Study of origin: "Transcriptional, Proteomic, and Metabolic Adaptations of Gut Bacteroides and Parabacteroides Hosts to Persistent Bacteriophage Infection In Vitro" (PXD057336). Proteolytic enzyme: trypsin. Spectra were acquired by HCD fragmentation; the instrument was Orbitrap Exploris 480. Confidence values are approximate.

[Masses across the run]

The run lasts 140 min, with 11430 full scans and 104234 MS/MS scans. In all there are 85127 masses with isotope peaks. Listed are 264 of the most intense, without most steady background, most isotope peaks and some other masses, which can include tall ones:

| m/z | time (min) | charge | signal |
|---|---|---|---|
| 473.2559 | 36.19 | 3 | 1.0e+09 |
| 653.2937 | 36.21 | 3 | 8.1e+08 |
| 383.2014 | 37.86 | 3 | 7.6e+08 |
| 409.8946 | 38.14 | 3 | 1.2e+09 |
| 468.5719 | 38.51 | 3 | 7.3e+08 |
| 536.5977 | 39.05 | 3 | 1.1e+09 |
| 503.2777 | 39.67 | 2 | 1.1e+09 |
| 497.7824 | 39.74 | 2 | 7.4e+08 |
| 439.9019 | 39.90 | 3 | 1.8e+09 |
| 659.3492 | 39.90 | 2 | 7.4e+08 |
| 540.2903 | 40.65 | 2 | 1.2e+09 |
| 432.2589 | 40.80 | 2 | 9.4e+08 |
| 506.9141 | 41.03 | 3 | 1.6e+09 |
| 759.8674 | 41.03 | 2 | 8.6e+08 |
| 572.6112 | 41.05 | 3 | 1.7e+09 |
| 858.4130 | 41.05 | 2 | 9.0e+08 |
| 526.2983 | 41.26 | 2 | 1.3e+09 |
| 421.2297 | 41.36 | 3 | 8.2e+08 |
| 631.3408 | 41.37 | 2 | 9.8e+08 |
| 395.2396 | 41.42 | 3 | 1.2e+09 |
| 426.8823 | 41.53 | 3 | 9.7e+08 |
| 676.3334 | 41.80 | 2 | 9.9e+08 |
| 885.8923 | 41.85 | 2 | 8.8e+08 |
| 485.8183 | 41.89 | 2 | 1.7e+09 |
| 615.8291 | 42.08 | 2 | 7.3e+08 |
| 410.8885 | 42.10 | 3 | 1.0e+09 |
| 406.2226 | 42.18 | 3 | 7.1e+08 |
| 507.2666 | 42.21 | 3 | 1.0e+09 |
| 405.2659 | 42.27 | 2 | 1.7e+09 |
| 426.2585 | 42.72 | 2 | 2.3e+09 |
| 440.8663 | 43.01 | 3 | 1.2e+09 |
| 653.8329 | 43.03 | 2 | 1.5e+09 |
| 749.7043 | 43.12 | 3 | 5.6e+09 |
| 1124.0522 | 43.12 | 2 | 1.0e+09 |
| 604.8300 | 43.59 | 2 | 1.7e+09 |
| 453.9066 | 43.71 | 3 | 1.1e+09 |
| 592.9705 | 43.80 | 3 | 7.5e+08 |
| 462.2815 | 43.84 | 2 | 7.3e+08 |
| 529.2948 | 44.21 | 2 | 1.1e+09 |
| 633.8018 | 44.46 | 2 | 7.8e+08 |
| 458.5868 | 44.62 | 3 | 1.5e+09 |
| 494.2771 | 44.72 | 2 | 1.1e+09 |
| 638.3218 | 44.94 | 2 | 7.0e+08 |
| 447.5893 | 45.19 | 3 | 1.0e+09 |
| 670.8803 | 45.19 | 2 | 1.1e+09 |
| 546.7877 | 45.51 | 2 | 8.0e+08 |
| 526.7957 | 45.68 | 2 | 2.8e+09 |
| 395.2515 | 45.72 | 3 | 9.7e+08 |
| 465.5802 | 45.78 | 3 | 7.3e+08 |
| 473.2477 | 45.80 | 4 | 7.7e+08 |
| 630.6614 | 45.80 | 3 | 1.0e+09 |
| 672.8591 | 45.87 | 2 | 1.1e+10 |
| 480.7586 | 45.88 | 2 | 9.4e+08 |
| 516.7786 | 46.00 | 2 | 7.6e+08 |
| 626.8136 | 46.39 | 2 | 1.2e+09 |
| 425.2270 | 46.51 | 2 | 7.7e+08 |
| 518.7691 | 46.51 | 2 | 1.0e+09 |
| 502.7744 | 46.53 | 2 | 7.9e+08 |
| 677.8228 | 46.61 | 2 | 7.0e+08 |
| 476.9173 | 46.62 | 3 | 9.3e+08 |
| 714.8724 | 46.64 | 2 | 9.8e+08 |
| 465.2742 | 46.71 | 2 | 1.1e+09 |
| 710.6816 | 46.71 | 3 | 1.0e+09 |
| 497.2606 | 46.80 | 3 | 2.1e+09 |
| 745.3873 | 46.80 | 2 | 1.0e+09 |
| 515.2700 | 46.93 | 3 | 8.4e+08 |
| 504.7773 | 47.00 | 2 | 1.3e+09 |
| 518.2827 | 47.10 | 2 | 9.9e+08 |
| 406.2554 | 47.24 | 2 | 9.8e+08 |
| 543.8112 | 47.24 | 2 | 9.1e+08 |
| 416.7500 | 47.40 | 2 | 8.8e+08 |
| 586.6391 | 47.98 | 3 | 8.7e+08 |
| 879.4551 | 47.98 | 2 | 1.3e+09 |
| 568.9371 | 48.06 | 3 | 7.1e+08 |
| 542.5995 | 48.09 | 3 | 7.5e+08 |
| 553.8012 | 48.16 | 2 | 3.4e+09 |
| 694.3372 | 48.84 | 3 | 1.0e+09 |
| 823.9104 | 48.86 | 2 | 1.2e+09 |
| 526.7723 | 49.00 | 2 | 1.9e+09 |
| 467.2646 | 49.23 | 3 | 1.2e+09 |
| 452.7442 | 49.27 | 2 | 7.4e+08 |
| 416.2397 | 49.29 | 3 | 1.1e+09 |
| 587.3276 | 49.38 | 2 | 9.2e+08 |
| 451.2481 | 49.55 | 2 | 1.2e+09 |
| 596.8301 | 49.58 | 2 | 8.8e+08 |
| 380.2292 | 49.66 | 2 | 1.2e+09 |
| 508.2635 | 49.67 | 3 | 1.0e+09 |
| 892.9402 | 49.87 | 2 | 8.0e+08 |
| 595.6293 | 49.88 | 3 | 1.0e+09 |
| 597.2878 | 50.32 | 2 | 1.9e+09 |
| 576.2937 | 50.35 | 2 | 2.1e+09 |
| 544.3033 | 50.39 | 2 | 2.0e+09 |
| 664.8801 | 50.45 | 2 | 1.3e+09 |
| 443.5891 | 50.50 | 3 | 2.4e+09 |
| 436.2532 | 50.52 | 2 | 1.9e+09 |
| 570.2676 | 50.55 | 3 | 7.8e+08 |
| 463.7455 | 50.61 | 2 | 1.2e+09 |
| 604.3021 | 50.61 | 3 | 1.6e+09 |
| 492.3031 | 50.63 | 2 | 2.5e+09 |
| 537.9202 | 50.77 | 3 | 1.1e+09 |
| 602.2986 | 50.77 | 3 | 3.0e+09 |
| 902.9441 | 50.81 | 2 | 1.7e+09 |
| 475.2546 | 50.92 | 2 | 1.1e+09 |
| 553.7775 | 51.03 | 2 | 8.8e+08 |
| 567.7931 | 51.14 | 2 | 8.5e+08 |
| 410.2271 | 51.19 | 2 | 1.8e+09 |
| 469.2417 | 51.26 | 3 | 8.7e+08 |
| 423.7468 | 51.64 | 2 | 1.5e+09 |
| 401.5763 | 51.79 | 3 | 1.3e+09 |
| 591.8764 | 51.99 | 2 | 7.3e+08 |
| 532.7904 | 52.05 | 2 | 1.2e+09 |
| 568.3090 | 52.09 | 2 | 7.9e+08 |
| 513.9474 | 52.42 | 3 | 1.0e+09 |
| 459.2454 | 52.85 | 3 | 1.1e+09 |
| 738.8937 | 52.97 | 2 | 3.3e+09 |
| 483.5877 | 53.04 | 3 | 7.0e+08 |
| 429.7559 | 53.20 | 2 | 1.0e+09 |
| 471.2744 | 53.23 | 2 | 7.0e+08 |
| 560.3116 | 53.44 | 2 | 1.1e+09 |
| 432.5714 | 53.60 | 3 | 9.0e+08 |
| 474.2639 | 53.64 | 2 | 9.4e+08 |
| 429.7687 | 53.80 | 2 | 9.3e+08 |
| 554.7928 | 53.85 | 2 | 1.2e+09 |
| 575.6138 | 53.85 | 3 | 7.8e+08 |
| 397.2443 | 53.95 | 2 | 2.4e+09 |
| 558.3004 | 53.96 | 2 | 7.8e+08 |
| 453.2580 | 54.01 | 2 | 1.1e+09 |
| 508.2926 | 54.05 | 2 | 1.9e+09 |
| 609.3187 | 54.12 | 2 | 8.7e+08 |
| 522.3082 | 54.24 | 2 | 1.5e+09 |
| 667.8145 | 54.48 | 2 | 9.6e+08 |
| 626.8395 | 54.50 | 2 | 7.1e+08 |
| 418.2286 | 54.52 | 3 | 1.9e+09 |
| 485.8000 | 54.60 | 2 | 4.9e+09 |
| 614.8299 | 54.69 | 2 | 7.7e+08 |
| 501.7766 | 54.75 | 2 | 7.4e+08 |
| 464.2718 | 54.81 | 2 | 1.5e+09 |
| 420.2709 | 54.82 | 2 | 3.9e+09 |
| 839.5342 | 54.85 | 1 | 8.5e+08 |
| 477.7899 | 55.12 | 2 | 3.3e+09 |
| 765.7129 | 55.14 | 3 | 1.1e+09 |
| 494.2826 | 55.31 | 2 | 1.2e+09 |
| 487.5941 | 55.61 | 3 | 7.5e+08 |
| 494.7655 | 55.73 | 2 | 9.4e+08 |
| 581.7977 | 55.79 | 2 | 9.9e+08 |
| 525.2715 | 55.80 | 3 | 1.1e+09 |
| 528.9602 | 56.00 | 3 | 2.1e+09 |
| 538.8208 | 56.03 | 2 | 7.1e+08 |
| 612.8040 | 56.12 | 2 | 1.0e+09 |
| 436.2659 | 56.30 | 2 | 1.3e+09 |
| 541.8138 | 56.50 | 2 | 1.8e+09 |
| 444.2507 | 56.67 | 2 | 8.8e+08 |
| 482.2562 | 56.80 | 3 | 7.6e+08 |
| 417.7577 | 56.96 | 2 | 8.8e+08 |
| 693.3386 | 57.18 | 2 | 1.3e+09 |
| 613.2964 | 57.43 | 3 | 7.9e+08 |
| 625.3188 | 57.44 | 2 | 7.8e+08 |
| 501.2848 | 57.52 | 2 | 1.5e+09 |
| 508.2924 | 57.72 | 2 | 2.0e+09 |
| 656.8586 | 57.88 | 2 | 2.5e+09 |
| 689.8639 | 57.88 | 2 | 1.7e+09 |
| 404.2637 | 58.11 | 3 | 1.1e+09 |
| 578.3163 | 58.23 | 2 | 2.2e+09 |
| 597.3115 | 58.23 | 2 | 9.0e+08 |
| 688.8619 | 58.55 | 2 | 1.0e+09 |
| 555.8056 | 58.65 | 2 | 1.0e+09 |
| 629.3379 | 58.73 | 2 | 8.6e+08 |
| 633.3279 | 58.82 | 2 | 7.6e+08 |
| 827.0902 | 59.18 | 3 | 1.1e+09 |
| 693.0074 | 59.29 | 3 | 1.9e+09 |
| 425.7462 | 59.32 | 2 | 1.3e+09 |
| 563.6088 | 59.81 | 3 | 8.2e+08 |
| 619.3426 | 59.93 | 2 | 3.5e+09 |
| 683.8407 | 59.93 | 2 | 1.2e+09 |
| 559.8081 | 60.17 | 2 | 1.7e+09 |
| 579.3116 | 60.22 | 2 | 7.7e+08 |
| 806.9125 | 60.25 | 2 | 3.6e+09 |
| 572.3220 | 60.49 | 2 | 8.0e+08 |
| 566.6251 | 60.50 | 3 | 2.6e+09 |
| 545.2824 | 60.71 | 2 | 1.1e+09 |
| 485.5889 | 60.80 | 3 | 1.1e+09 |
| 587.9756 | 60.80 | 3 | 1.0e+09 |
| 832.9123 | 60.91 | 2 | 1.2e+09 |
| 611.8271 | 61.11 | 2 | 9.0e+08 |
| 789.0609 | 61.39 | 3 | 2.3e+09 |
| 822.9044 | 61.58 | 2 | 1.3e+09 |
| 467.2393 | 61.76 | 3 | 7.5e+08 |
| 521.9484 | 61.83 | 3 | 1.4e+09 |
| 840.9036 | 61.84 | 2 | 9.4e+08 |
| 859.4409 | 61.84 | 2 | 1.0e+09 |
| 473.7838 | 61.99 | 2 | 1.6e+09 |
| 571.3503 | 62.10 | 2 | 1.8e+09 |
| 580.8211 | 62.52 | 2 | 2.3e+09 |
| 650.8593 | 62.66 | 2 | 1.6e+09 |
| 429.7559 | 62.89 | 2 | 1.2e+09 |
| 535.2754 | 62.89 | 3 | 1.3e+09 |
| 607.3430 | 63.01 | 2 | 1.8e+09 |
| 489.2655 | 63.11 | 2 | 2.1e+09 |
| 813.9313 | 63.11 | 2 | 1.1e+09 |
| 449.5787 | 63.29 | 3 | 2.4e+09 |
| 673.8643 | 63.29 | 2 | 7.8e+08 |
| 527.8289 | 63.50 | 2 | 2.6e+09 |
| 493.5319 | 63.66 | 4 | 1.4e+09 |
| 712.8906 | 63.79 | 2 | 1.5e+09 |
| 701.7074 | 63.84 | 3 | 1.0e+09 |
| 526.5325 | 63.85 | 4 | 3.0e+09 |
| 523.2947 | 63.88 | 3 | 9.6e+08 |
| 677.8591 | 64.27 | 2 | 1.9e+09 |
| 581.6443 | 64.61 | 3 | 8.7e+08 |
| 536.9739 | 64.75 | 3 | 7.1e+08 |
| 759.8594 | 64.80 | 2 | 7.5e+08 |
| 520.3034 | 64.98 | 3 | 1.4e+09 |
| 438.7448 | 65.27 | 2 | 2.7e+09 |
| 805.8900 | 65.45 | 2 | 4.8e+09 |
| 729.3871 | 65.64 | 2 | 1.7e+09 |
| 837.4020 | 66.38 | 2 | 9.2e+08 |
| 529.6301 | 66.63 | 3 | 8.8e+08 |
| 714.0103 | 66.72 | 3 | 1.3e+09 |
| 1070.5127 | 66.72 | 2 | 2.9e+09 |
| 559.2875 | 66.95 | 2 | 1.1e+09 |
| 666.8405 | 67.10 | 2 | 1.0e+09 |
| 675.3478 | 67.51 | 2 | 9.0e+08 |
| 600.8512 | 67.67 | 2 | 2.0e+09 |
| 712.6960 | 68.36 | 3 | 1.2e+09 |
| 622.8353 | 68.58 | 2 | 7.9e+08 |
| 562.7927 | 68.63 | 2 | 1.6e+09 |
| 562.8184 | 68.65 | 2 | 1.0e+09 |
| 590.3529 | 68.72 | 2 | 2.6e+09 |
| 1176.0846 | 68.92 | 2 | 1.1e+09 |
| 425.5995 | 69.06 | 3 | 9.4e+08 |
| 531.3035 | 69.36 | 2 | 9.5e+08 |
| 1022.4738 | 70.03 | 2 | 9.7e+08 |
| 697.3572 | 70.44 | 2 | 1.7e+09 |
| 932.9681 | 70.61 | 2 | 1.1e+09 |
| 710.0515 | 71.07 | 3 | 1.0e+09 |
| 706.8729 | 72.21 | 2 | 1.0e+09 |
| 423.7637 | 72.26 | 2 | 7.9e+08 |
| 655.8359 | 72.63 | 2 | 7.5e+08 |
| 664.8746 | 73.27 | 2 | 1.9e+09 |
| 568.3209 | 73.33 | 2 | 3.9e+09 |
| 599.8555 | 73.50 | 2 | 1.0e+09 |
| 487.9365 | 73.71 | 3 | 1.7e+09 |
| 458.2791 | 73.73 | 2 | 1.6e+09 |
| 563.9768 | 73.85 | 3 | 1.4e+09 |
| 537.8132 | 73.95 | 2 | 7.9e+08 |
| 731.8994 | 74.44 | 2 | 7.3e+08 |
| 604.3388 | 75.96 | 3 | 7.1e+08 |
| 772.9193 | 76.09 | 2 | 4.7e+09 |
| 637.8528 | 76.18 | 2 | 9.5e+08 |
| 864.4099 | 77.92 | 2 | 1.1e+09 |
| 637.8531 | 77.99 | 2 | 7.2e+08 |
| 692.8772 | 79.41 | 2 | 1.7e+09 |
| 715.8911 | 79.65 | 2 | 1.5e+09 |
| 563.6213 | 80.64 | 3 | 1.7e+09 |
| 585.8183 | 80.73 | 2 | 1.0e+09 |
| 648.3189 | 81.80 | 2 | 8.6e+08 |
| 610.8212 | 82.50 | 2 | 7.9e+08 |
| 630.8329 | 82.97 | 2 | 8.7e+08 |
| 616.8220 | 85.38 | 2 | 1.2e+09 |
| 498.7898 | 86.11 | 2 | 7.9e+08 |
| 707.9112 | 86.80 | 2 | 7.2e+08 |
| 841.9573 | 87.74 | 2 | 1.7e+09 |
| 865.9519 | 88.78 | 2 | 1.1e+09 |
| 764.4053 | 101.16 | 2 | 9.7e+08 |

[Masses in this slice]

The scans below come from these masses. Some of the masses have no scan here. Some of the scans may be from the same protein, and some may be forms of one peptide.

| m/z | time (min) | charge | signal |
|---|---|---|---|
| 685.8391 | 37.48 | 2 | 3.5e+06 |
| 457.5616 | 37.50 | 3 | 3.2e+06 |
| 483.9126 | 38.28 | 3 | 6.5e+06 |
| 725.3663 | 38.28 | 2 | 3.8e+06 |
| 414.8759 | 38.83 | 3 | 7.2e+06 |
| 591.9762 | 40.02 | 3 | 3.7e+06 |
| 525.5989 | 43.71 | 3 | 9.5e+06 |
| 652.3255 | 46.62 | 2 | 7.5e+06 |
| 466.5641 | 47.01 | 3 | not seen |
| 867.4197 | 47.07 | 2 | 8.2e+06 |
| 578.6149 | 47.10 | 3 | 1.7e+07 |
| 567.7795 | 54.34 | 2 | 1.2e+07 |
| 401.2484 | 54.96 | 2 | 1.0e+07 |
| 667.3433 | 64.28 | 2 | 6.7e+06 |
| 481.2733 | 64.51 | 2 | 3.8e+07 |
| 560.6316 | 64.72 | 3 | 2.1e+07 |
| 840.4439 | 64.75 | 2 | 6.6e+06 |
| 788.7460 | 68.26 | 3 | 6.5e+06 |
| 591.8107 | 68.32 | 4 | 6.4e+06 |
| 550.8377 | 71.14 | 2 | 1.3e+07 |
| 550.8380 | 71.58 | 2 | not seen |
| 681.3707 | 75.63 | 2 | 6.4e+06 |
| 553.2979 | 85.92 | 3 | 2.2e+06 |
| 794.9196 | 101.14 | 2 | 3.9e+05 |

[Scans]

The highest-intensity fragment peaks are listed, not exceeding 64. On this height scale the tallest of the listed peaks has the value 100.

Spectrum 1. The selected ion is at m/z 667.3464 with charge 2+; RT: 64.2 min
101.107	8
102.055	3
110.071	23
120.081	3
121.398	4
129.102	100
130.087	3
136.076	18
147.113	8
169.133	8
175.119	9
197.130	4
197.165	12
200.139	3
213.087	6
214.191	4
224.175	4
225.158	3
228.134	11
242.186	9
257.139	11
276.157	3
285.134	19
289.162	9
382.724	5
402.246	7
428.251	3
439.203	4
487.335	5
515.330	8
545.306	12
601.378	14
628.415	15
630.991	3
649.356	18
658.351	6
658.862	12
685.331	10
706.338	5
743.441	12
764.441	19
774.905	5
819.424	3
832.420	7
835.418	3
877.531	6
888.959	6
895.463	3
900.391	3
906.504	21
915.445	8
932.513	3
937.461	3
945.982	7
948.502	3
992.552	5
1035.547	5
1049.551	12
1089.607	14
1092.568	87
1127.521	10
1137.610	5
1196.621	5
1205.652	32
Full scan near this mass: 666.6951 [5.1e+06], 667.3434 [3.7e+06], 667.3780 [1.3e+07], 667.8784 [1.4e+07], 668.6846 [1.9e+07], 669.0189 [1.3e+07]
Plausible peptides: {"HFTIADPLYEK": "near certain, 99%"}
From: 1,4-alpha-glucan branching enzyme (DWX27_04635, A0AAQ0LPH2, Bacteroides intestinalis)
Peak labels: 101.107 is immonium K, 102.055 is immonium E, 110.071 is immonium H, 120.081 is immonium F, 129.102 is y1-H2O, 130.087 is y1-NH3, 136.076 is immonium Y, 147.113 is y1, 257.139 is a2, 276.157 is y2, 285.134 is b2, 649.356 is y5, 685.331 is b6, 835.418 is y7, 895.463 is b8, 948.502 is y8, 1049.551 is y9, 1196.621 is y10
Likely co-fragmented peptide: KIGEYDIIIGGR (2+, m/z 667.38): 175.119 is y1, 242.186 is b2, 289.162 is y3, 402.246 is y4, 428.251 is b4, 515.330 is y5, 628.415 is y6, 706.338 is b6, 743.441 is y7, 819.424 is b7, 906.504 is y8, 932.513 is b8, 1035.547 is y9, 1092.568 is y10, 1205.652 is y11

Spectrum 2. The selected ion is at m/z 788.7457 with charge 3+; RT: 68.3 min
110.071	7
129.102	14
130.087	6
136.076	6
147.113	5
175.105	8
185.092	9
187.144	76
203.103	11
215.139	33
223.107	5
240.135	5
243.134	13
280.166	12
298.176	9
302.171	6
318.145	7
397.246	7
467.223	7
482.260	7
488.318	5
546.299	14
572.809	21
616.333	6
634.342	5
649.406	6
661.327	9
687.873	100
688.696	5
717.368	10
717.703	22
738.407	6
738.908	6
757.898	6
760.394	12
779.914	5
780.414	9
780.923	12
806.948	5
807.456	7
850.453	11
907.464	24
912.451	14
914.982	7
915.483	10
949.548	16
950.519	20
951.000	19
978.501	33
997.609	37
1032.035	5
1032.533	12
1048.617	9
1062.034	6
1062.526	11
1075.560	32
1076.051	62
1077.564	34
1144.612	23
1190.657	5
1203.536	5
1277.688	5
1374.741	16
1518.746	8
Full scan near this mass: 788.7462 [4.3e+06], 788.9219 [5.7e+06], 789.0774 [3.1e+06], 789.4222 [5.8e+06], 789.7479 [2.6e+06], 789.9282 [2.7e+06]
Plausible peptides: {"TISYAESHDQALVGDKTIIFR": "near certain, 99%"}
From: 1,4-alpha-glucan branching enzyme (DWX27_04635, A0AAQ0LPH2, Bacteroides intestinalis)
Peak labels: 110.071 is immonium H, 136.076 is immonium Y, 187.144 is a2, 215.139 is b2, 302.171 is b3, 649.406 is y5, 717.368 is y19^3, 717.703 is y19^3 M+1, 738.407 is y13^2, 738.908 is y13^2 M+1, 806.948 is y14^2, 807.456 is y14^2 M+1, 850.453 is y15^2, 914.982 is y16^2, 915.483 is y16^2 M+1, 949.548 is y8, 1032.035 is y18^2, 1032.533 is y18^2 M+1, 1048.617 is y9, 1075.560 is y19^2, 1203.536 is b11
Likely co-fragmented peptide: TTPSIVAFVDGGERK (2+, m/z 788.92): 147.113 is y1, 203.103 is b2, 546.299 is y5, 661.327 is y6, 760.394 is y7, 907.464 is y8, 978.501 is y9, 1077.564 is y10, 1190.657 is y11, 1277.688 is y12, 1374.741 is y13

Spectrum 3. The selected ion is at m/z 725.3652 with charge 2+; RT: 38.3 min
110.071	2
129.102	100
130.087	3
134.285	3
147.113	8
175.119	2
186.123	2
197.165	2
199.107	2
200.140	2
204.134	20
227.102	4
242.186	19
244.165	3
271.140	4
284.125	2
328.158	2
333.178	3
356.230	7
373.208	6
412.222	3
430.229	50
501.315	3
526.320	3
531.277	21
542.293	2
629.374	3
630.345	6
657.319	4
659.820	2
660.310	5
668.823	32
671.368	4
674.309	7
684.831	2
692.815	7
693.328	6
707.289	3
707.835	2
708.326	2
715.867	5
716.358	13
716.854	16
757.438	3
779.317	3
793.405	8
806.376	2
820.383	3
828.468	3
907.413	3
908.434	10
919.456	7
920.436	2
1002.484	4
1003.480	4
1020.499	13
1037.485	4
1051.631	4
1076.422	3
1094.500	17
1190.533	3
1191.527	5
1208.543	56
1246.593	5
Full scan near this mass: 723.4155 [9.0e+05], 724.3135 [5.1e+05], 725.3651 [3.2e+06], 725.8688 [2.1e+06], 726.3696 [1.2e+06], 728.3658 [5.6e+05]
Plausible peptides: {"IKNGEDYVTPEGK": "near certain, 99%"}
From: Ribonuclease Z (rnz, A0A6N2WM32, Bacteroides intestinalis)
Peak labels: 129.102 is y1-H2O, 130.087 is y1-NH3, 147.113 is y1, 186.123 is y2-H2O, 199.107 is internal TP, 204.134 is y2, 227.102 is internal PE, 242.186 is b2, 284.125 is internal PEG, 333.178 is y3, 356.230 is b3, 412.222 is y4-H2O, 430.229 is y4, 531.277 is y5, 542.293 is b5, 630.345 is y6, 657.319 is b6, 659.820 is y12-H2O^2, 660.310 is y12-NH3^2, 668.823 is y12^2, 716.358 is p-H2O^2, 716.854 is p-NH3^2, 793.405 is y7, 820.383 is b7, 908.434 is y8, 919.456 is b8, 1002.484 is b9-H2O, 1003.480 is b9-NH3, 1020.499 is b9, 1037.485 is y9, 1094.500 is y10, 1190.533 is y11-H2O, 1208.543 is y11, 1246.593 is b11

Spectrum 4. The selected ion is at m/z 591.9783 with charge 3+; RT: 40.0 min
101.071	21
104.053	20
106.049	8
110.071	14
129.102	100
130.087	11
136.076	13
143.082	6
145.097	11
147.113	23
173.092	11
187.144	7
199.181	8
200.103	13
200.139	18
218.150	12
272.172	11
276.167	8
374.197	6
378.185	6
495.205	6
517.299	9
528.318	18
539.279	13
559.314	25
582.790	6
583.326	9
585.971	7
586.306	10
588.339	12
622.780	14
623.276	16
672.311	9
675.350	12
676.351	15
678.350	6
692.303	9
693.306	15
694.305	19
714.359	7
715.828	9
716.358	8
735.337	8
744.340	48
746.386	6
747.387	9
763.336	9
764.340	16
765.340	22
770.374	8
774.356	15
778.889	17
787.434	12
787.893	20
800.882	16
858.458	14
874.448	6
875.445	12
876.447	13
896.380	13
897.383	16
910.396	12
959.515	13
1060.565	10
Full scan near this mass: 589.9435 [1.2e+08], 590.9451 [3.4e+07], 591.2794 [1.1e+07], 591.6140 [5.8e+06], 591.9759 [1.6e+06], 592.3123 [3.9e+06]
Plausible peptides: {"AKETFHTTAAQAGEIAK": "near certain, 99%"}
From: Ribonuclease Z (rnz, A0A6N2WM32, Bacteroides intestinalis)
Peak labels: 101.071 is immonium Q, 110.071 is immonium H, 129.102 is y1-H2O, 130.087 is y1-NH3, 147.113 is y1, 200.139 is b2, 218.150 is y2, 517.299 is y5, 585.971 is p-H2O^3, 586.306 is p-NH3^3, 588.339 is y6, 714.359 is b6, 770.374 is b15-NH3^2, 778.889 is b15^2, 787.434 is y8, 787.893 is y15^2, 959.515 is y10, 1060.565 is y11

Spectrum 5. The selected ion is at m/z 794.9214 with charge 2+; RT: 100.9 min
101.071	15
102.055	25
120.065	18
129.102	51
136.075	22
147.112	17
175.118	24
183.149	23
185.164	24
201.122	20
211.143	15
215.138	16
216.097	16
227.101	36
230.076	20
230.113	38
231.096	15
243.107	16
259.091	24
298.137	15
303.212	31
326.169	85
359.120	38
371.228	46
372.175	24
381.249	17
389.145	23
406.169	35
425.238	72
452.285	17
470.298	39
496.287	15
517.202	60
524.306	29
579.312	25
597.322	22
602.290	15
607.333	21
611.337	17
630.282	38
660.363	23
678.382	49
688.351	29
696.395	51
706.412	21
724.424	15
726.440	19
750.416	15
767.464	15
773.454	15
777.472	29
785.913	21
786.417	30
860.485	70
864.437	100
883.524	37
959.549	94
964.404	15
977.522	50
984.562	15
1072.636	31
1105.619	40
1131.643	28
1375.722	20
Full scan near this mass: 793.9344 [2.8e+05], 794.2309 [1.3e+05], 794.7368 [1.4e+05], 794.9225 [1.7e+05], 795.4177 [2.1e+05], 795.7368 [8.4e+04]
Plausible peptides: {"[-17.0265]-QYNQIVSLLEDKR": "near certain, 99%"}
From: Tetratricopeptide repeat protein (DWX27_10505, A0AAQ0LNL2, Bacteroides intestinalis)
Peak labels: 101.071 is immonium Q, 102.055 is immonium E, 136.075 is immonium Y, 175.118 is y1, 303.212 is y2, 389.145 is b3, 406.169 is internal YNQ, 517.202 is b4, 602.290 is a5, 630.282 is b5, 660.363 is y5, 773.454 is y6, 785.913 is p-H2O^2, 786.417 is p-NH3^2, 860.485 is y7, 959.549 is y8, 1072.636 is y9

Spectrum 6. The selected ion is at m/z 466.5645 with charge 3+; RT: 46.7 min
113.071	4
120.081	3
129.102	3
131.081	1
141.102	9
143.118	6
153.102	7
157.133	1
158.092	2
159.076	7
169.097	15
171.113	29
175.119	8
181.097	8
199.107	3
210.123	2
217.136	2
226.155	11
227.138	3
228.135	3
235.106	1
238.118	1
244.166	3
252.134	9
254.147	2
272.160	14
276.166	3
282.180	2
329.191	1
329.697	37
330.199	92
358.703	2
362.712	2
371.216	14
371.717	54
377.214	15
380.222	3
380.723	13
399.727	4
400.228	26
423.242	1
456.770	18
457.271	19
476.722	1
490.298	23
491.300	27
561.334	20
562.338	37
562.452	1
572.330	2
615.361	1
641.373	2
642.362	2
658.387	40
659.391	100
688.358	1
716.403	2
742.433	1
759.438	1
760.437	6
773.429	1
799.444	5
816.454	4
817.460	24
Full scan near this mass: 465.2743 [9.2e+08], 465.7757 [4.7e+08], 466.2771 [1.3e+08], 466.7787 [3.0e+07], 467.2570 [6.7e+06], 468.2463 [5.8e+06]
Plausible peptides: unidentified
Seems to contain ions of: LGTPAITTR (2+, m/z 465.27): 171.113 is b2, 175.119 is y1, 272.160 is b3, 276.166 is y2, 377.214 is y3, 490.298 is y4, 561.334 is y5, 658.387 is y6, 759.438 is y7, 816.454 is y8

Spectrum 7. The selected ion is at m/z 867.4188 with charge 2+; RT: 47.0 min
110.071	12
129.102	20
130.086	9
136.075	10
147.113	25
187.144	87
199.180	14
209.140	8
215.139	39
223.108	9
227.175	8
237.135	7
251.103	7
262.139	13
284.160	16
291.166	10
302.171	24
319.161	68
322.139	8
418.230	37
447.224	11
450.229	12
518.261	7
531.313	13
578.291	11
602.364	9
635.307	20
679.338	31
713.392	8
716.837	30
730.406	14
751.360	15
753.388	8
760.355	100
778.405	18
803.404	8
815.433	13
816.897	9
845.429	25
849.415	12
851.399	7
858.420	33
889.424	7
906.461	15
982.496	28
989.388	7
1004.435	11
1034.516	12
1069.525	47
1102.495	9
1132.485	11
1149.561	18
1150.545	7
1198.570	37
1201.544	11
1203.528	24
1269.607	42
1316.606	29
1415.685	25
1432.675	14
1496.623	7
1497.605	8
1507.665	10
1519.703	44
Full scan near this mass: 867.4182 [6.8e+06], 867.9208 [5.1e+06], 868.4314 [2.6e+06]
Relative to scan 2, the neutral mass is about 630.39 Da lighter. The peaks in common include scan 2's b2, b3 and b11. Moved by the same mass, divided by the ion's charge: scan 2's y8 to 319.161 (y3 here), y9 to 418.230 (y4 here), y18^2 to 716.837 (y13^2 here), y19^2 to 760.355 (y14^2 here).
Plausible peptides: {"TISYAESHDQALVGDK": "near certain, 99%"}
From: 1,4-alpha-glucan branching enzyme (DWX27_04635, A0AAQ0LPH2, Bacteroides intestinalis)
Peak labels: 110.071 is immonium H, 129.102 is y1-H2O, 130.086 is y1-NH3, 136.075 is immonium Y, 147.113 is y1, 187.144 is a2, 215.139 is b2, 223.108 is internal SY-CO, 251.103 is internal SY, 262.139 is y2, 284.160 is b3-H2O, 302.171 is b3, 319.161 is y3, 322.139 is internal SYA, 418.230 is y4, 447.224 is b4-H2O, 518.261 is b5-H2O, 531.313 is y5, 635.307 is y12^2, 716.837 is y13^2, 730.406 is y7, 760.355 is y14^2, 816.897 is y15^2, 845.429 is y8, 858.420 is p-H2O^2, 982.496 is y9, 1004.435 is b9, 1069.525 is y10, 1132.485 is b10, 1198.570 is y11, 1203.528 is b11, 1269.607 is y12, 1316.606 is b12, 1415.685 is b13, 1432.675 is y13, 1519.703 is y14

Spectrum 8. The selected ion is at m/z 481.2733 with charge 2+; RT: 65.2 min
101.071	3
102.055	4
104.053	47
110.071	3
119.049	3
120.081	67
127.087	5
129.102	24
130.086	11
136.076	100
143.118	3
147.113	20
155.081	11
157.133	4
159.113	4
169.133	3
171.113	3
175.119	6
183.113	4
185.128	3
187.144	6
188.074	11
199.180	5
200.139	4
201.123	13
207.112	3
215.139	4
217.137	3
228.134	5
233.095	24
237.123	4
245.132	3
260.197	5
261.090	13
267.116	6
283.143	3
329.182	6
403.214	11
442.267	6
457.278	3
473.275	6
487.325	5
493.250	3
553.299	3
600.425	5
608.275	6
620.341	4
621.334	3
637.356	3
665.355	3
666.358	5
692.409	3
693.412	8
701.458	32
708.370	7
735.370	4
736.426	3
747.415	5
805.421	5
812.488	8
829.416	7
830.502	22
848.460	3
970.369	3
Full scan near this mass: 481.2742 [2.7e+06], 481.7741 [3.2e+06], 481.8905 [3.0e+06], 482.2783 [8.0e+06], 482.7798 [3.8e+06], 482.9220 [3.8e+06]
Plausible peptides: {"METLNLIK": "near certain, 98%"}
From: 1,4-alpha-glucan branching enzyme (DWX27_04635, A0AAQ0LPH2, Bacteroides intestinalis)
Peak labels: 102.055 is immonium E, 104.053 is immonium M, 129.102 is y1-H2O, 130.086 is y1-NH3, 147.113 is y1, 233.095 is a2, 260.197 is y2, 261.090 is b2, 329.182 is internal TLN, 442.267 is internal TLNL, 487.325 is y4, 701.458 is y6, 812.488 is y7-H2O, 830.502 is y7

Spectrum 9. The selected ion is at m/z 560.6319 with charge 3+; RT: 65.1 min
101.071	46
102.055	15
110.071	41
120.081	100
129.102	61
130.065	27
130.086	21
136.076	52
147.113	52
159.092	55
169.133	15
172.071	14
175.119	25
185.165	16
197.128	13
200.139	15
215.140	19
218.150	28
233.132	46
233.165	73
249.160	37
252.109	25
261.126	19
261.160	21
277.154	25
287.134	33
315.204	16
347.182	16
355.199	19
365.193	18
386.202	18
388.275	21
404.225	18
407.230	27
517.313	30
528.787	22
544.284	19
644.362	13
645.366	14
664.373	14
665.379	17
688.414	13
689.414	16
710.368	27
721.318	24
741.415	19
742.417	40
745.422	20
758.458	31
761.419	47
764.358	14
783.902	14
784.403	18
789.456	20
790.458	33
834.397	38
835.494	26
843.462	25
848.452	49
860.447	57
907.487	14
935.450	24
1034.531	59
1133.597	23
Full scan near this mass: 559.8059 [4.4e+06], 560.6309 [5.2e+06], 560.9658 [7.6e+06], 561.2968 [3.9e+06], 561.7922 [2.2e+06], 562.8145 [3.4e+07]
Plausible peptides: {"IFSAQVWSPEKPYK": "near certain, 99%"}
From: 1,4-alpha-glucan branching enzyme (DWX27_04635, A0AAQ0LPH2, Bacteroides intestinalis)
Peak labels: 101.071 is immonium Q, 102.055 is immonium E, 120.081 is immonium F, 129.102 is y1-H2O, 130.086 is y1-NH3, 136.076 is immonium Y, 147.113 is y1, 159.092 is immonium W, 233.165 is a2, 261.160 is b2, 287.134 is internal SAQ, 355.199 is internal PEK, 386.202 is internal SAQV, 407.230 is y3, 517.313 is y4-H2O, 664.373 is y5, 710.368 is y12^2, 761.419 is y6, 783.902 is y13^2, 784.403 is y13^2 M+1, 848.452 is y7, 1034.531 is y8, 1133.597 is y9

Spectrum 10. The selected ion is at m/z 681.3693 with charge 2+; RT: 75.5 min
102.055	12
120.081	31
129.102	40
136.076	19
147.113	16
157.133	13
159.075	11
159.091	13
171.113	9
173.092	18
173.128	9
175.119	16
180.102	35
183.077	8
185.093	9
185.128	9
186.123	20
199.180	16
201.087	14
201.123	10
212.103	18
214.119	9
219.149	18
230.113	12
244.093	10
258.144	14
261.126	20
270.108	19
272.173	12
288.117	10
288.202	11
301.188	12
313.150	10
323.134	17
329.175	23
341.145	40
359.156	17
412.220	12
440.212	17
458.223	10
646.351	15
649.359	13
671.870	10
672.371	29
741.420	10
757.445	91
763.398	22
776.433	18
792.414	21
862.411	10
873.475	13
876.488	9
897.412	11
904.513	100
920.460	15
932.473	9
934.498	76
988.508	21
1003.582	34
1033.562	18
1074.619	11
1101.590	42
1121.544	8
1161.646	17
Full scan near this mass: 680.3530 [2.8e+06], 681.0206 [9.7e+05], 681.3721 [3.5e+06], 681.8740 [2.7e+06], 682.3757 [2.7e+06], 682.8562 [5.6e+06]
Plausible peptides: {"EASAVFPETVLAK": "near certain, 99%"}
From: Ribonuclease Z (rnz, A0A6N2WM32, Bacteroides intestinalis)
Peak labels: 102.055 is a1, 120.081 is immonium F, 129.102 is y1-H2O, 147.113 is y1, 173.092 is a2, 183.077 is b2-H2O, 201.087 is b2, 201.123 is y2-NH3, 212.103 is internal ASA-H2O, 230.113 is internal ASA, 258.144 is internal SAV, 270.108 is b3-H2O, 288.117 is b3, 341.145 is b4-H2O, 359.156 is b4, 440.212 is b5-H2O, 458.223 is b5, 757.445 is y7, 904.513 is y8, 1003.582 is y9, 1074.619 is y10, 1161.646 is y11
Likely co-fragmented peptide: LM[+15.9949]LDNLTLQER (2+, m/z 681.36): 175.119 is y1, 261.126 is b2, 646.351 is y5, 873.475 is y7, 988.508 is y8, 1101.590 is y9

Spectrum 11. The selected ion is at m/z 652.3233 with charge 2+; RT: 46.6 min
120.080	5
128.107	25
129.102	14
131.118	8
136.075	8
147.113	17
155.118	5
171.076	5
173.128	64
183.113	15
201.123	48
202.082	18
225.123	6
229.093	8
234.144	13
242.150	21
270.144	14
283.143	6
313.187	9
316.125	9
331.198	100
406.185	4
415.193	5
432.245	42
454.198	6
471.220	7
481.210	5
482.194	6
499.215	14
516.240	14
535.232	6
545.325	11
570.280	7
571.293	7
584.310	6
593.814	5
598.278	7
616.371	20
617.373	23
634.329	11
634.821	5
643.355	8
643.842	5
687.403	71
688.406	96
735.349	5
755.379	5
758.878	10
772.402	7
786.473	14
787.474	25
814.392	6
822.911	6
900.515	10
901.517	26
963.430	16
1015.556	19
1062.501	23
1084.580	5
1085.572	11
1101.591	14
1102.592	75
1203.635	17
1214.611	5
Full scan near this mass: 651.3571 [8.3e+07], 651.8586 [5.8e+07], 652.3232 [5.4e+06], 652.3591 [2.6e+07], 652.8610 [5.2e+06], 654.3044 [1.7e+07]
Plausible peptides: {"LQVNNSIEAC[+57.0215]R": "very likely, 90%"}
From: Helix-turn-helix transcriptional regulator (DW712_04545, A0A414LIU7, Bacteroides intestinalis)
Peak labels: 225.123 is b2-NH3, 242.150 is b2, 406.185 is y3, 535.232 is y4, 735.349 is y6, 963.430 is y8, 1062.501 is y9
Likely co-fragmented peptide: VTSNNVAALTPSK (2+, m/z 651.36): 147.113 is y1, 201.123 is b2, 234.144 is y2, 331.198 is y3, 432.245 is y4, 516.240 is b5, 616.371 is y6, 687.403 is y7, 786.473 is y8, 900.515 is y9, 1101.591 is y11

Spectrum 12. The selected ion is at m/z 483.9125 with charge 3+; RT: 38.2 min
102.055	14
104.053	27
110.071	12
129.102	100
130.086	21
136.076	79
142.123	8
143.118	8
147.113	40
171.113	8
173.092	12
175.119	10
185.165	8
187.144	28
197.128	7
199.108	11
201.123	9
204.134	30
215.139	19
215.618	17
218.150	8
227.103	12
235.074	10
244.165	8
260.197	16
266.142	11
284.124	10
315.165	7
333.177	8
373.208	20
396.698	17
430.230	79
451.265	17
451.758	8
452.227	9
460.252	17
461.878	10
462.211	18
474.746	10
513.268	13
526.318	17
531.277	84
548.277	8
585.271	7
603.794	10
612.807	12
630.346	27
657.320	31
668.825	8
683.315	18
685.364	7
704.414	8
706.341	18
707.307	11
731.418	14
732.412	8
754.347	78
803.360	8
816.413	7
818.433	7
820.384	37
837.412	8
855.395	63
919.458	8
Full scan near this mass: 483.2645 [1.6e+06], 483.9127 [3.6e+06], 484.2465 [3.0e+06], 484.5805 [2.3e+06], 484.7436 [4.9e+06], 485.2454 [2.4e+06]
Same neutral mass as scan 3, at another charge and at about the same time. The peaks in common include that scan's b8, y1, y2, y3, y4, y5, y6 and y12^2.
Plausible peptides: {"IKNGEDYVTPEGK": "near certain, 99%"}
From: Ribonuclease Z (rnz, A0A6N2WM32, Bacteroides intestinalis)
Peak labels: 102.055 is immonium E, 129.102 is y1-H2O, 130.086 is y1-NH3, 136.076 is immonium Y, 147.113 is y1, 204.134 is y2, 215.618 is y4^2, 266.142 is y5^2, 284.124 is internal PEG, 315.165 is y3-H2O, 333.177 is y3, 430.230 is y4, 513.268 is y5-H2O, 531.277 is y5, 630.346 is y6, 657.320 is b6, 668.825 is y12^2, 803.360 is b7-NH3, 820.384 is b7, 919.458 is b8

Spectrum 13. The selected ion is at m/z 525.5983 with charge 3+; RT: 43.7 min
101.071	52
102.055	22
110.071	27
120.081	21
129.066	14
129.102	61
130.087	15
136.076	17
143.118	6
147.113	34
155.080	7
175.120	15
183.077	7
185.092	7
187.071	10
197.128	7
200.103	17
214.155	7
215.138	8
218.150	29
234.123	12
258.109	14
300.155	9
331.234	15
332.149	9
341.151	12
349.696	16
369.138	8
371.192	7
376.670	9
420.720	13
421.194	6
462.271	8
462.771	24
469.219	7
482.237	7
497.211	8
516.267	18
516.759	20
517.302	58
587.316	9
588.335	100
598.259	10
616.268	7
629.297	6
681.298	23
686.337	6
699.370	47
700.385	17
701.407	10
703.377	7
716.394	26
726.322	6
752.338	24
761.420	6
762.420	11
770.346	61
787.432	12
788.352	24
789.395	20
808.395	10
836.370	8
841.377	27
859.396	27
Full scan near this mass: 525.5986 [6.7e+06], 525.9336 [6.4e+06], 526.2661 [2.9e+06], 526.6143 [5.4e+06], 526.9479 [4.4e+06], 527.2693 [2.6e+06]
Relative to scan 4, the neutral mass is about 199.14 Da lighter. Shared peaks include scan 4's y1, y2, y5, y6 and y8.
Plausible peptides: {"ETFHTTAAQAGEIAK": "near certain, 99%"}
From: Ribonuclease Z (rnz, A0A6N2WM32, Bacteroides intestinalis)
Peak labels: 101.071 is immonium Q, 102.055 is a1, 110.071 is immonium H, 120.081 is immonium F, 129.066 is internal AG, 129.102 is y1-H2O, 130.087 is y1-NH3, 147.113 is y1, 187.071 is internal GE, 200.103 is internal AQ, 218.150 is y2, 258.109 is internal AGE, 300.155 is internal GEI, 331.234 is y3, 349.696 is y7-H2O^2, 371.192 is internal AGEI, 421.194 is b8-H2O^2, 497.211 is b4-H2O, 517.302 is y5, 588.335 is y6, 598.259 is b5-H2O, 616.268 is b5, 699.370 is y7-NH3, 716.394 is y7, 770.346 is b7-H2O, 787.432 is y8, 788.352 is b7, 841.377 is b8-H2O, 859.396 is b8

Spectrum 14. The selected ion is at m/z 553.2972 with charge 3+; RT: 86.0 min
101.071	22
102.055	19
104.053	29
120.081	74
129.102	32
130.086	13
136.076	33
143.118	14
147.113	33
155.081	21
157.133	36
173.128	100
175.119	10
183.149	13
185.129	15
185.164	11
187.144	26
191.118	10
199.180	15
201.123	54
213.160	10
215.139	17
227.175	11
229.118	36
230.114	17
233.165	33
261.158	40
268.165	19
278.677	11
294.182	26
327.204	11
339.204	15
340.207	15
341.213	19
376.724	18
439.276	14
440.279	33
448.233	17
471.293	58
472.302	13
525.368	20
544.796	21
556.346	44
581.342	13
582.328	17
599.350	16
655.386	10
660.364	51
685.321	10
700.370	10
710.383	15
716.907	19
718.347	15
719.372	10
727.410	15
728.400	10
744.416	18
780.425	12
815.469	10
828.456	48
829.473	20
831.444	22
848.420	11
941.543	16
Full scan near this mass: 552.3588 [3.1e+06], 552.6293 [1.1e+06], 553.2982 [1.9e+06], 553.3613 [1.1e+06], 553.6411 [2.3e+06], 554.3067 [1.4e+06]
Plausible peptides: {"AITIAEEVSGMPGLAAK": "very likely, 90%"}
From: 1,4-alpha-glucan branching enzyme (DWX27_04635, A0AAQ0LPH2, Bacteroides intestinalis)
Peak labels: 102.055 is immonium E, 104.053 is immonium M, 129.102 is y1-H2O, 130.086 is y1-NH3, 147.113 is y1, 157.133 is a2, 185.129 is b2, 201.123 is y2-NH3, 268.165 is b3-H2O, 278.677 is y6^2, 339.204 is internal PGLA, 556.346 is y6, 599.350 is b6, 710.383 is b7-H2O, 744.416 is y8, 831.444 is y9
Likely co-fragmented peptide: SIGPYSLITQQPLGGK (3+, m/z 553.64): 261.158 is y3, 471.293 is y5, 727.410 is y7, 828.456 is y8, 941.543 is y9

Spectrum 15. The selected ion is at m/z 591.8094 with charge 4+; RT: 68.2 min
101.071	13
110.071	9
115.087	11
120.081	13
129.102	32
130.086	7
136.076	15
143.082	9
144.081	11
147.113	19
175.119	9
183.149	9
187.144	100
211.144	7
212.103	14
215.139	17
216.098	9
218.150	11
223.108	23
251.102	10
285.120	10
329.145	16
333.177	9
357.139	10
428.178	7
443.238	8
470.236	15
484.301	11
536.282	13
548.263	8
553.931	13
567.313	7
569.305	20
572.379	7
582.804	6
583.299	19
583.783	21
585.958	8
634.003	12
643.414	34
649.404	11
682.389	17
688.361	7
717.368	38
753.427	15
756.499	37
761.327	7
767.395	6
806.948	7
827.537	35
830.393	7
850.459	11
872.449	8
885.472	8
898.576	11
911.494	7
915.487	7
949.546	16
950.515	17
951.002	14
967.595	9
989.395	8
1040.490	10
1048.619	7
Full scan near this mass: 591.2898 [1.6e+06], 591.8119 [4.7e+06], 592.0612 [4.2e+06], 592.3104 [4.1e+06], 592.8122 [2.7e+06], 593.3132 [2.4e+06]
Same neutral mass as scan 2, in a different charge state and at about the same time. The peaks in common include scan 2's b2, y5, y8, y9, y14^2, y15^2 and y19^3.
Plausible peptides: {"TISYAESHDQALVGDKTIIFR": "very likely, 90%"}
From: 1,4-alpha-glucan branching enzyme (DWX27_04635, A0AAQ0LPH2, Bacteroides intestinalis)
Peak labels: 101.071 is immonium Q, 110.071 is immonium H, 120.081 is immonium F, 136.076 is immonium Y, 175.119 is y1, 187.144 is a2, 215.139 is b2, 567.313 is y15^3, 634.003 is y17^3, 649.404 is y5, 688.361 is y18^3, 717.368 is y19^3, 806.948 is y14^2, 850.459 is y15^2, 949.546 is y8, 1048.619 is y9

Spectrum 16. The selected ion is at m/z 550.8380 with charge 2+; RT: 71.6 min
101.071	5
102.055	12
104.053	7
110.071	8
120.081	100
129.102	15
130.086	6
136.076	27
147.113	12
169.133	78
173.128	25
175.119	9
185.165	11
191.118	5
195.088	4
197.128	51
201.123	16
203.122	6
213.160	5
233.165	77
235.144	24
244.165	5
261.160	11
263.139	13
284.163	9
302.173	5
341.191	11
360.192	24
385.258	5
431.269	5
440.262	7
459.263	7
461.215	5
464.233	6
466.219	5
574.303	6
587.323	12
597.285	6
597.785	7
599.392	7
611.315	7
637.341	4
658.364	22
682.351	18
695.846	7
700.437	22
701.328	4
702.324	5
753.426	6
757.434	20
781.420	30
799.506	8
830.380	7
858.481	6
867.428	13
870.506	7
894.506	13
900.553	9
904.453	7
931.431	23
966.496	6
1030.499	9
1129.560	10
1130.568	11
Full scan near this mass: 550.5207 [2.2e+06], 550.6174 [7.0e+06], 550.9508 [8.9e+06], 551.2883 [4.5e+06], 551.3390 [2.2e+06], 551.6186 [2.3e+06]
Plausible peptides: {"SLTVTTIPLR": "very likely, 90%"}
From: Ribonuclease Z (rnz, A0A6N2WM32, Bacteroides intestinalis)
Peak labels: 173.128 is a2, 175.119 is y1, 201.123 is b2, 284.163 is b3-H2O, 302.173 is b3, 385.258 is y3, 599.392 is y5, 700.437 is y6, 799.506 is y7, 900.553 is y8
Likely co-fragmented peptide: FIPVYVTENM[+15.9949]VGHK (3+, m/z 550.62): 147.113 is y1, 261.160 is b2, 440.262 is y4, 830.380 is y7, 931.431 is y8, 1030.499 is y9

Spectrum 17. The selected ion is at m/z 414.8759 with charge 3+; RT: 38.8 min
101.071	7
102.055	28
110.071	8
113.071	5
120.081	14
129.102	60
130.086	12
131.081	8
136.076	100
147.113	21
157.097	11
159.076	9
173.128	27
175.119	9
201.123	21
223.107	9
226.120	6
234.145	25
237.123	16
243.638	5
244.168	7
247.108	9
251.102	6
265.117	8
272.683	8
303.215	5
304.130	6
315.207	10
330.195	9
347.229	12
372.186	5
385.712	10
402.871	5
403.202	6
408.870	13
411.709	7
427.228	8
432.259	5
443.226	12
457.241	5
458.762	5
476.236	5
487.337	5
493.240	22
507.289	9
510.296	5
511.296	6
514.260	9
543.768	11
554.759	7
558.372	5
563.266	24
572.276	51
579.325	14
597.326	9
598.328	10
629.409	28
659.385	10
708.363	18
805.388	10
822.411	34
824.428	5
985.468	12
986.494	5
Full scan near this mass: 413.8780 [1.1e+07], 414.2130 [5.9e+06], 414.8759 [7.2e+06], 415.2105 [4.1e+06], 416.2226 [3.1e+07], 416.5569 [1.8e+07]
Plausible peptides: {"VGTYNEFREK": "near certain, 99%"}
From: 1,4-alpha-glucan branching enzyme (DWX27_04635, A0AAQ0LPH2, Bacteroides intestinalis)
Peak labels: 102.055 is immonium E, 120.081 is immonium F, 129.102 is a2, 130.086 is y1-NH3, 131.081 is internal GT-CO, 136.076 is immonium Y, 147.113 is y1, 157.097 is b2, 159.076 is internal GT, 237.123 is internal TY-CO, 247.108 is internal TY-H2O, 265.117 is internal TY, 403.202 is b4-H2O, 408.870 is p-H2O^3, 411.709 is y6^2, 432.259 is y3, 493.240 is y7^2, 543.768 is y8^2, 563.266 is y9-H2O^2, 572.276 is y9^2, 579.325 is y4, 708.363 is y5, 805.388 is y6-NH3, 822.411 is y6, 985.468 is y7
Likely co-fragmented peptide: GDKAAAESYLSK (3+, m/z 413.88): 234.145 is y2, 347.229 is y3, 372.186 is b4, 443.226 is b5, 510.296 is y4, 514.260 is b6, 597.326 is y5

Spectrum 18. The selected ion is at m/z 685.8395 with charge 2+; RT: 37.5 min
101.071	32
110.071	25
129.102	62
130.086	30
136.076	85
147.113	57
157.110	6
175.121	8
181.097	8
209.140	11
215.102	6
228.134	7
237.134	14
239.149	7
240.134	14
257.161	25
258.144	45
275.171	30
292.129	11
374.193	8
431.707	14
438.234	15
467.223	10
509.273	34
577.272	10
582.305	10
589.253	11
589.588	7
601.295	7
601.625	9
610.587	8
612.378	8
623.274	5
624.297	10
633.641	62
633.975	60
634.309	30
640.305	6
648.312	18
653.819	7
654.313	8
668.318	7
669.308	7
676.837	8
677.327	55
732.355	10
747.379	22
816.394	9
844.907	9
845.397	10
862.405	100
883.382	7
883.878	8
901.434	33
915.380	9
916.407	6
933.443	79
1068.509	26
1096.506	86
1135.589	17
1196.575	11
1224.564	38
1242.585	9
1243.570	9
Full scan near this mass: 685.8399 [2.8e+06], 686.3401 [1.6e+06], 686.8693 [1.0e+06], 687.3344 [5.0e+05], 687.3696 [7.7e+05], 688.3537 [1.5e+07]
Plausible peptides: {"RYQEAVDAYQK": "near certain, 99%"}
From: Tetratricopeptide repeat protein (DWX27_10505, A0AAQ0LNL2, Bacteroides intestinalis)
Peak labels: 101.071 is immonium Q, 129.102 is y1-H2O, 130.086 is y1-NH3, 136.076 is immonium Y, 147.113 is y1, 215.102 is internal VD, 257.161 is y2-H2O, 258.144 is y2-NH3, 275.171 is y2, 292.129 is internal YQ, 374.193 is b6^2, 431.707 is b7^2, 438.234 is y3, 467.223 is b8^2, 509.273 is y4, 577.272 is b4, 624.297 is y5, 648.312 is b5, 676.837 is p-H2O^2, 677.327 is p-NH3^2, 747.379 is b6, 862.405 is b7, 916.407 is b8-NH3, 933.443 is b8, 1068.509 is a9, 1096.506 is b9, 1196.575 is a10, 1224.564 is b10

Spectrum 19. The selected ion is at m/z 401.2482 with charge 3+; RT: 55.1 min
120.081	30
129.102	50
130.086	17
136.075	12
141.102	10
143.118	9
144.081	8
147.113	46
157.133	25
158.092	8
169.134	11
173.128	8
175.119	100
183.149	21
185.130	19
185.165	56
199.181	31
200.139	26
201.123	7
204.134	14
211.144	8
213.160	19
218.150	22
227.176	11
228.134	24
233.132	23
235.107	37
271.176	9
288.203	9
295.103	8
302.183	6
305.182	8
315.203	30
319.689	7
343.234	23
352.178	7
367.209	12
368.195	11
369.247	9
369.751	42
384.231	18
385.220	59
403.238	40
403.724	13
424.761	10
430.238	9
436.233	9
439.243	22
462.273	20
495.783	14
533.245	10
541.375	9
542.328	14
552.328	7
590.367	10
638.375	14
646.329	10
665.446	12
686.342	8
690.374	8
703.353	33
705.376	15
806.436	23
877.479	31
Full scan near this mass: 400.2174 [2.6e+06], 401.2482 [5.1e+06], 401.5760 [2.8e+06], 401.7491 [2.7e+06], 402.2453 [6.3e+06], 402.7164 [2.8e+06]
Plausible peptides: unknown

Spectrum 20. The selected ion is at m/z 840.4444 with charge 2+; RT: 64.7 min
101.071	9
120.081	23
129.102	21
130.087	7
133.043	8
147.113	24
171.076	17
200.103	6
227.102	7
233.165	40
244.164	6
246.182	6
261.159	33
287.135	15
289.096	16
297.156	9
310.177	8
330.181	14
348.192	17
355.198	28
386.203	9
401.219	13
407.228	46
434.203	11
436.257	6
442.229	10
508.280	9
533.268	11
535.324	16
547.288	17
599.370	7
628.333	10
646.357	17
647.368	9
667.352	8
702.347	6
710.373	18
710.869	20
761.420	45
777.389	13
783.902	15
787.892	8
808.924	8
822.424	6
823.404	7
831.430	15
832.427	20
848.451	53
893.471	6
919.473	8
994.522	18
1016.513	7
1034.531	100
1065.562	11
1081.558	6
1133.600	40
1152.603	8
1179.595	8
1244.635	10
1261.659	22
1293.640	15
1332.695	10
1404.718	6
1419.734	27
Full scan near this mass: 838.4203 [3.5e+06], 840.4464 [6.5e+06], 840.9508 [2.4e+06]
The same neutral mass as scan 9, at another charge and at about the same time. Shared peaks include scan 9's y1, y3, y6, y7, y8, y9, y12^2 and y13^2.
Plausible peptides: {"IFSAQVWSPEKPYK": "near certain, 99%"}
From: 1,4-alpha-glucan branching enzyme (DWX27_04635, A0AAQ0LPH2, Bacteroides intestinalis)
Peak labels: 101.071 is immonium Q, 120.081 is immonium F, 129.102 is y1-H2O, 130.087 is y1-NH3, 147.113 is y1, 200.103 is internal AQ, 227.102 is internal PE, 233.165 is a2, 261.159 is b2, 287.135 is internal SAQ, 310.177 is y2, 330.181 is b3-H2O, 348.192 is b3, 355.198 is internal PEK, 386.203 is internal SAQV, 401.219 is b4-H2O, 407.228 is y3, 434.203 is internal FSAQ, 442.229 is internal SPEK, 535.324 is y4, 547.288 is b5, 628.333 is b11-H2O^2, 646.357 is b6, 710.373 is y12^2, 710.869 is y12^2 M+1, 761.420 is y6, 783.902 is y13^2, 848.451 is y7, 919.473 is b8, 1016.513 is b9, 1034.531 is y8, 1133.600 is y9, 1244.635 is y10-NH3, 1261.659 is y10, 1332.695 is y11, 1419.734 is y12

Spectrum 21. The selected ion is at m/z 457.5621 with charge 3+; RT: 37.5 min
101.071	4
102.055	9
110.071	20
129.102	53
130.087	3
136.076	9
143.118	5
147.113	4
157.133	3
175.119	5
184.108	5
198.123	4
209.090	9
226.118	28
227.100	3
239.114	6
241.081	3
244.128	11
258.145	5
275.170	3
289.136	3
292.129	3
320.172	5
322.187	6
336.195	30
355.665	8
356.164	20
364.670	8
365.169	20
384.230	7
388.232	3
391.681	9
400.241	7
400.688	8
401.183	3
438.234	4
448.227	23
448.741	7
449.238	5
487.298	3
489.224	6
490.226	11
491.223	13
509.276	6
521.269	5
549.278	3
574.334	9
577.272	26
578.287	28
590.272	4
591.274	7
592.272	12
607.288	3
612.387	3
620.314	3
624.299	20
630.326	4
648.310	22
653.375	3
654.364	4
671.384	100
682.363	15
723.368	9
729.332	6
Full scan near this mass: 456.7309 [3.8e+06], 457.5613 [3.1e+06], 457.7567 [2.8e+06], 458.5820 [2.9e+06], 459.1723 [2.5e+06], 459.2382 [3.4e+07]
The same neutral mass as scan 18, in a different charge state and at about the same time. Recurring here: that scan's b4, b5, y1, y2, y3, y4 and y5.
Plausible peptides: {"RYQEAVDAYQK": "near certain, 99%"}
From: Tetratricopeptide repeat protein (DWX27_10505, A0AAQ0LNL2, Bacteroides intestinalis)
Peak labels: 101.071 is immonium Q, 102.055 is immonium E, 129.102 is y1-H2O, 130.087 is y1-NH3, 136.076 is immonium Y, 147.113 is y1, 258.145 is y2-NH3, 275.170 is y2, 289.136 is b4^2, 320.172 is b2, 438.234 is y3, 448.227 is b3, 509.276 is y4, 549.278 is a4, 577.272 is b4, 620.314 is a5, 624.299 is y5, 648.310 is b5, 723.368 is y6

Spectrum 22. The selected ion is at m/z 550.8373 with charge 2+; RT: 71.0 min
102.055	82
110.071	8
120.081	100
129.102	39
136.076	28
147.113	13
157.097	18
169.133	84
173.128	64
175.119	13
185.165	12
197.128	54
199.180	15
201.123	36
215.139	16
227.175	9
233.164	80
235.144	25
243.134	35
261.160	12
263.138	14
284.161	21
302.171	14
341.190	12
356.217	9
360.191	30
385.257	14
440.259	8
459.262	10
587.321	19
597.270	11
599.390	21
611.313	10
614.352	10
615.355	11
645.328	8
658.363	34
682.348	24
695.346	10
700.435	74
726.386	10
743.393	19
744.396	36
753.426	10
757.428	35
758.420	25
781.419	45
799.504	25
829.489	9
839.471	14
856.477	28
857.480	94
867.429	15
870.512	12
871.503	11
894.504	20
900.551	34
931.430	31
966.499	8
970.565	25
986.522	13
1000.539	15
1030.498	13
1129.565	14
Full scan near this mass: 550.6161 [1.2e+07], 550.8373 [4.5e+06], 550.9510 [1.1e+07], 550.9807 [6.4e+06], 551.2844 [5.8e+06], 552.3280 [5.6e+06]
Same precursor as scan 16. The peaks in common include scan 16's b2, b3, y1, y3, y5, y6, y7 and y8.
Plausible peptides: {"SLTVTTIPLR": "near certain, 99%"}
From: Ribonuclease Z (rnz, A0A6N2WM32, Bacteroides intestinalis)
Peak labels: 173.128 is a2, 175.119 is y1, 201.123 is b2, 284.161 is b3-H2O, 302.171 is b3, 385.257 is y3, 599.390 is y5, 700.435 is y6, 799.504 is y7, 900.551 is y8
Likely co-fragmented peptide: RPELDAVIVANNIAR (3+, m/z 550.98): 611.313 is b5, 658.363 is y6, 682.348 is b6, 757.428 is y7, 781.419 is b7, 870.512 is y8, 894.504 is b8

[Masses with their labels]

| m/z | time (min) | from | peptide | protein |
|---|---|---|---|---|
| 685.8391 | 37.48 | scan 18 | RYQEAVDAYQK | Tetratricopeptide repeat protein (A0AAQ0LNL2) |
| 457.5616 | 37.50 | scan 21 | RYQEAVDAYQK | Tetratricopeptide repeat protein (A0AAQ0LNL2) |
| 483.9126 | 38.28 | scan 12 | IKNGEDYVTPEGK | rnz |
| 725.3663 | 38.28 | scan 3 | IKNGEDYVTPEGK | rnz |
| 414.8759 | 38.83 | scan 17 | VGTYNEFREK | 1,4-alpha-glucan branching enzyme (A0AAQ0LPH2) |
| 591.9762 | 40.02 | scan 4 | AKETFHTTAAQAGEIAK | rnz |
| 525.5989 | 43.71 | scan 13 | ETFHTTAAQAGEIAK | rnz |
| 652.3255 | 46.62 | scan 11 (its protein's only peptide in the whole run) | LQVNNSIEAC[+57.0215]R | Helix-turn-helix transcriptional regulator (A0A414LIU7) (rests on one peptide) |
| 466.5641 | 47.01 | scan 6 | unknown | - |
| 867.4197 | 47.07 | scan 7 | TISYAESHDQALVGDK | 1,4-alpha-glucan branching enzyme (A0AAQ0LPH2) |
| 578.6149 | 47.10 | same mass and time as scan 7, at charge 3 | TISYAESHDQALVGDK | 1,4-alpha-glucan branching enzyme (A0AAQ0LPH2) |
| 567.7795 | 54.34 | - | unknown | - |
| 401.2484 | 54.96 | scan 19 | unknown | - |
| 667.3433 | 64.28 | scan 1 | HFTIADPLYEK | 1,4-alpha-glucan branching enzyme (A0AAQ0LPH2) |
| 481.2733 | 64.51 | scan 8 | METLNLIK | 1,4-alpha-glucan branching enzyme (A0AAQ0LPH2) |
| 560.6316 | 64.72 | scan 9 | IFSAQVWSPEKPYK | 1,4-alpha-glucan branching enzyme (A0AAQ0LPH2) |
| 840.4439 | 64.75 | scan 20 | IFSAQVWSPEKPYK | 1,4-alpha-glucan branching enzyme (A0AAQ0LPH2) |
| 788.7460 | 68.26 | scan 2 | TISYAESHDQALVGDKTIIFR | 1,4-alpha-glucan branching enzyme (A0AAQ0LPH2) |
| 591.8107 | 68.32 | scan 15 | TISYAESHDQALVGDKTIIFR | 1,4-alpha-glucan branching enzyme (A0AAQ0LPH2) |
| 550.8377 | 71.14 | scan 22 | SLTVTTIPLR | rnz |
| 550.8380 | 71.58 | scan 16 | SLTVTTIPLR | rnz |
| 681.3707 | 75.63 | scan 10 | EASAVFPETVLAK | rnz |
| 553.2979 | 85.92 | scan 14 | AITIAEEVSGMPGLAAK | 1,4-alpha-glucan branching enzyme (A0AAQ0LPH2) |
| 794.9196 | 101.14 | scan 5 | [-17.0265]-QYNQIVSLLEDKR | Tetratricopeptide repeat protein (A0AAQ0LNL2) |

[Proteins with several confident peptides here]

- Scans 1, 2, 7, 8, 9, 14, 15, 17 and 20: 7 peptides of 1,4-alpha-glucan branching enzyme (DWX27_04635, A0AAQ0LPH2, Bacteroides intestinalis). These scans cover residues 1-8, 142-155, 184-193, 377-393, 443-463 and 637-647 of its 669 residues.
- Scans 3, 4, 10, 12, 13, 16 and 22: 5 peptides of Ribonuclease Z (rnz, A0A6N2WM32, Bacteroides intestinalis). These scans cover residues 178-187, 224-236, 289-305 and 330-342 of its 349 residues.
- Scans 5, 18 and 21: 2 peptides of Tetratricopeptide repeat protein (DWX27_10505, A0AAQ0LNL2, Bacteroides intestinalis). These scans cover residues 9-21 and 544-554 of its 729 residues.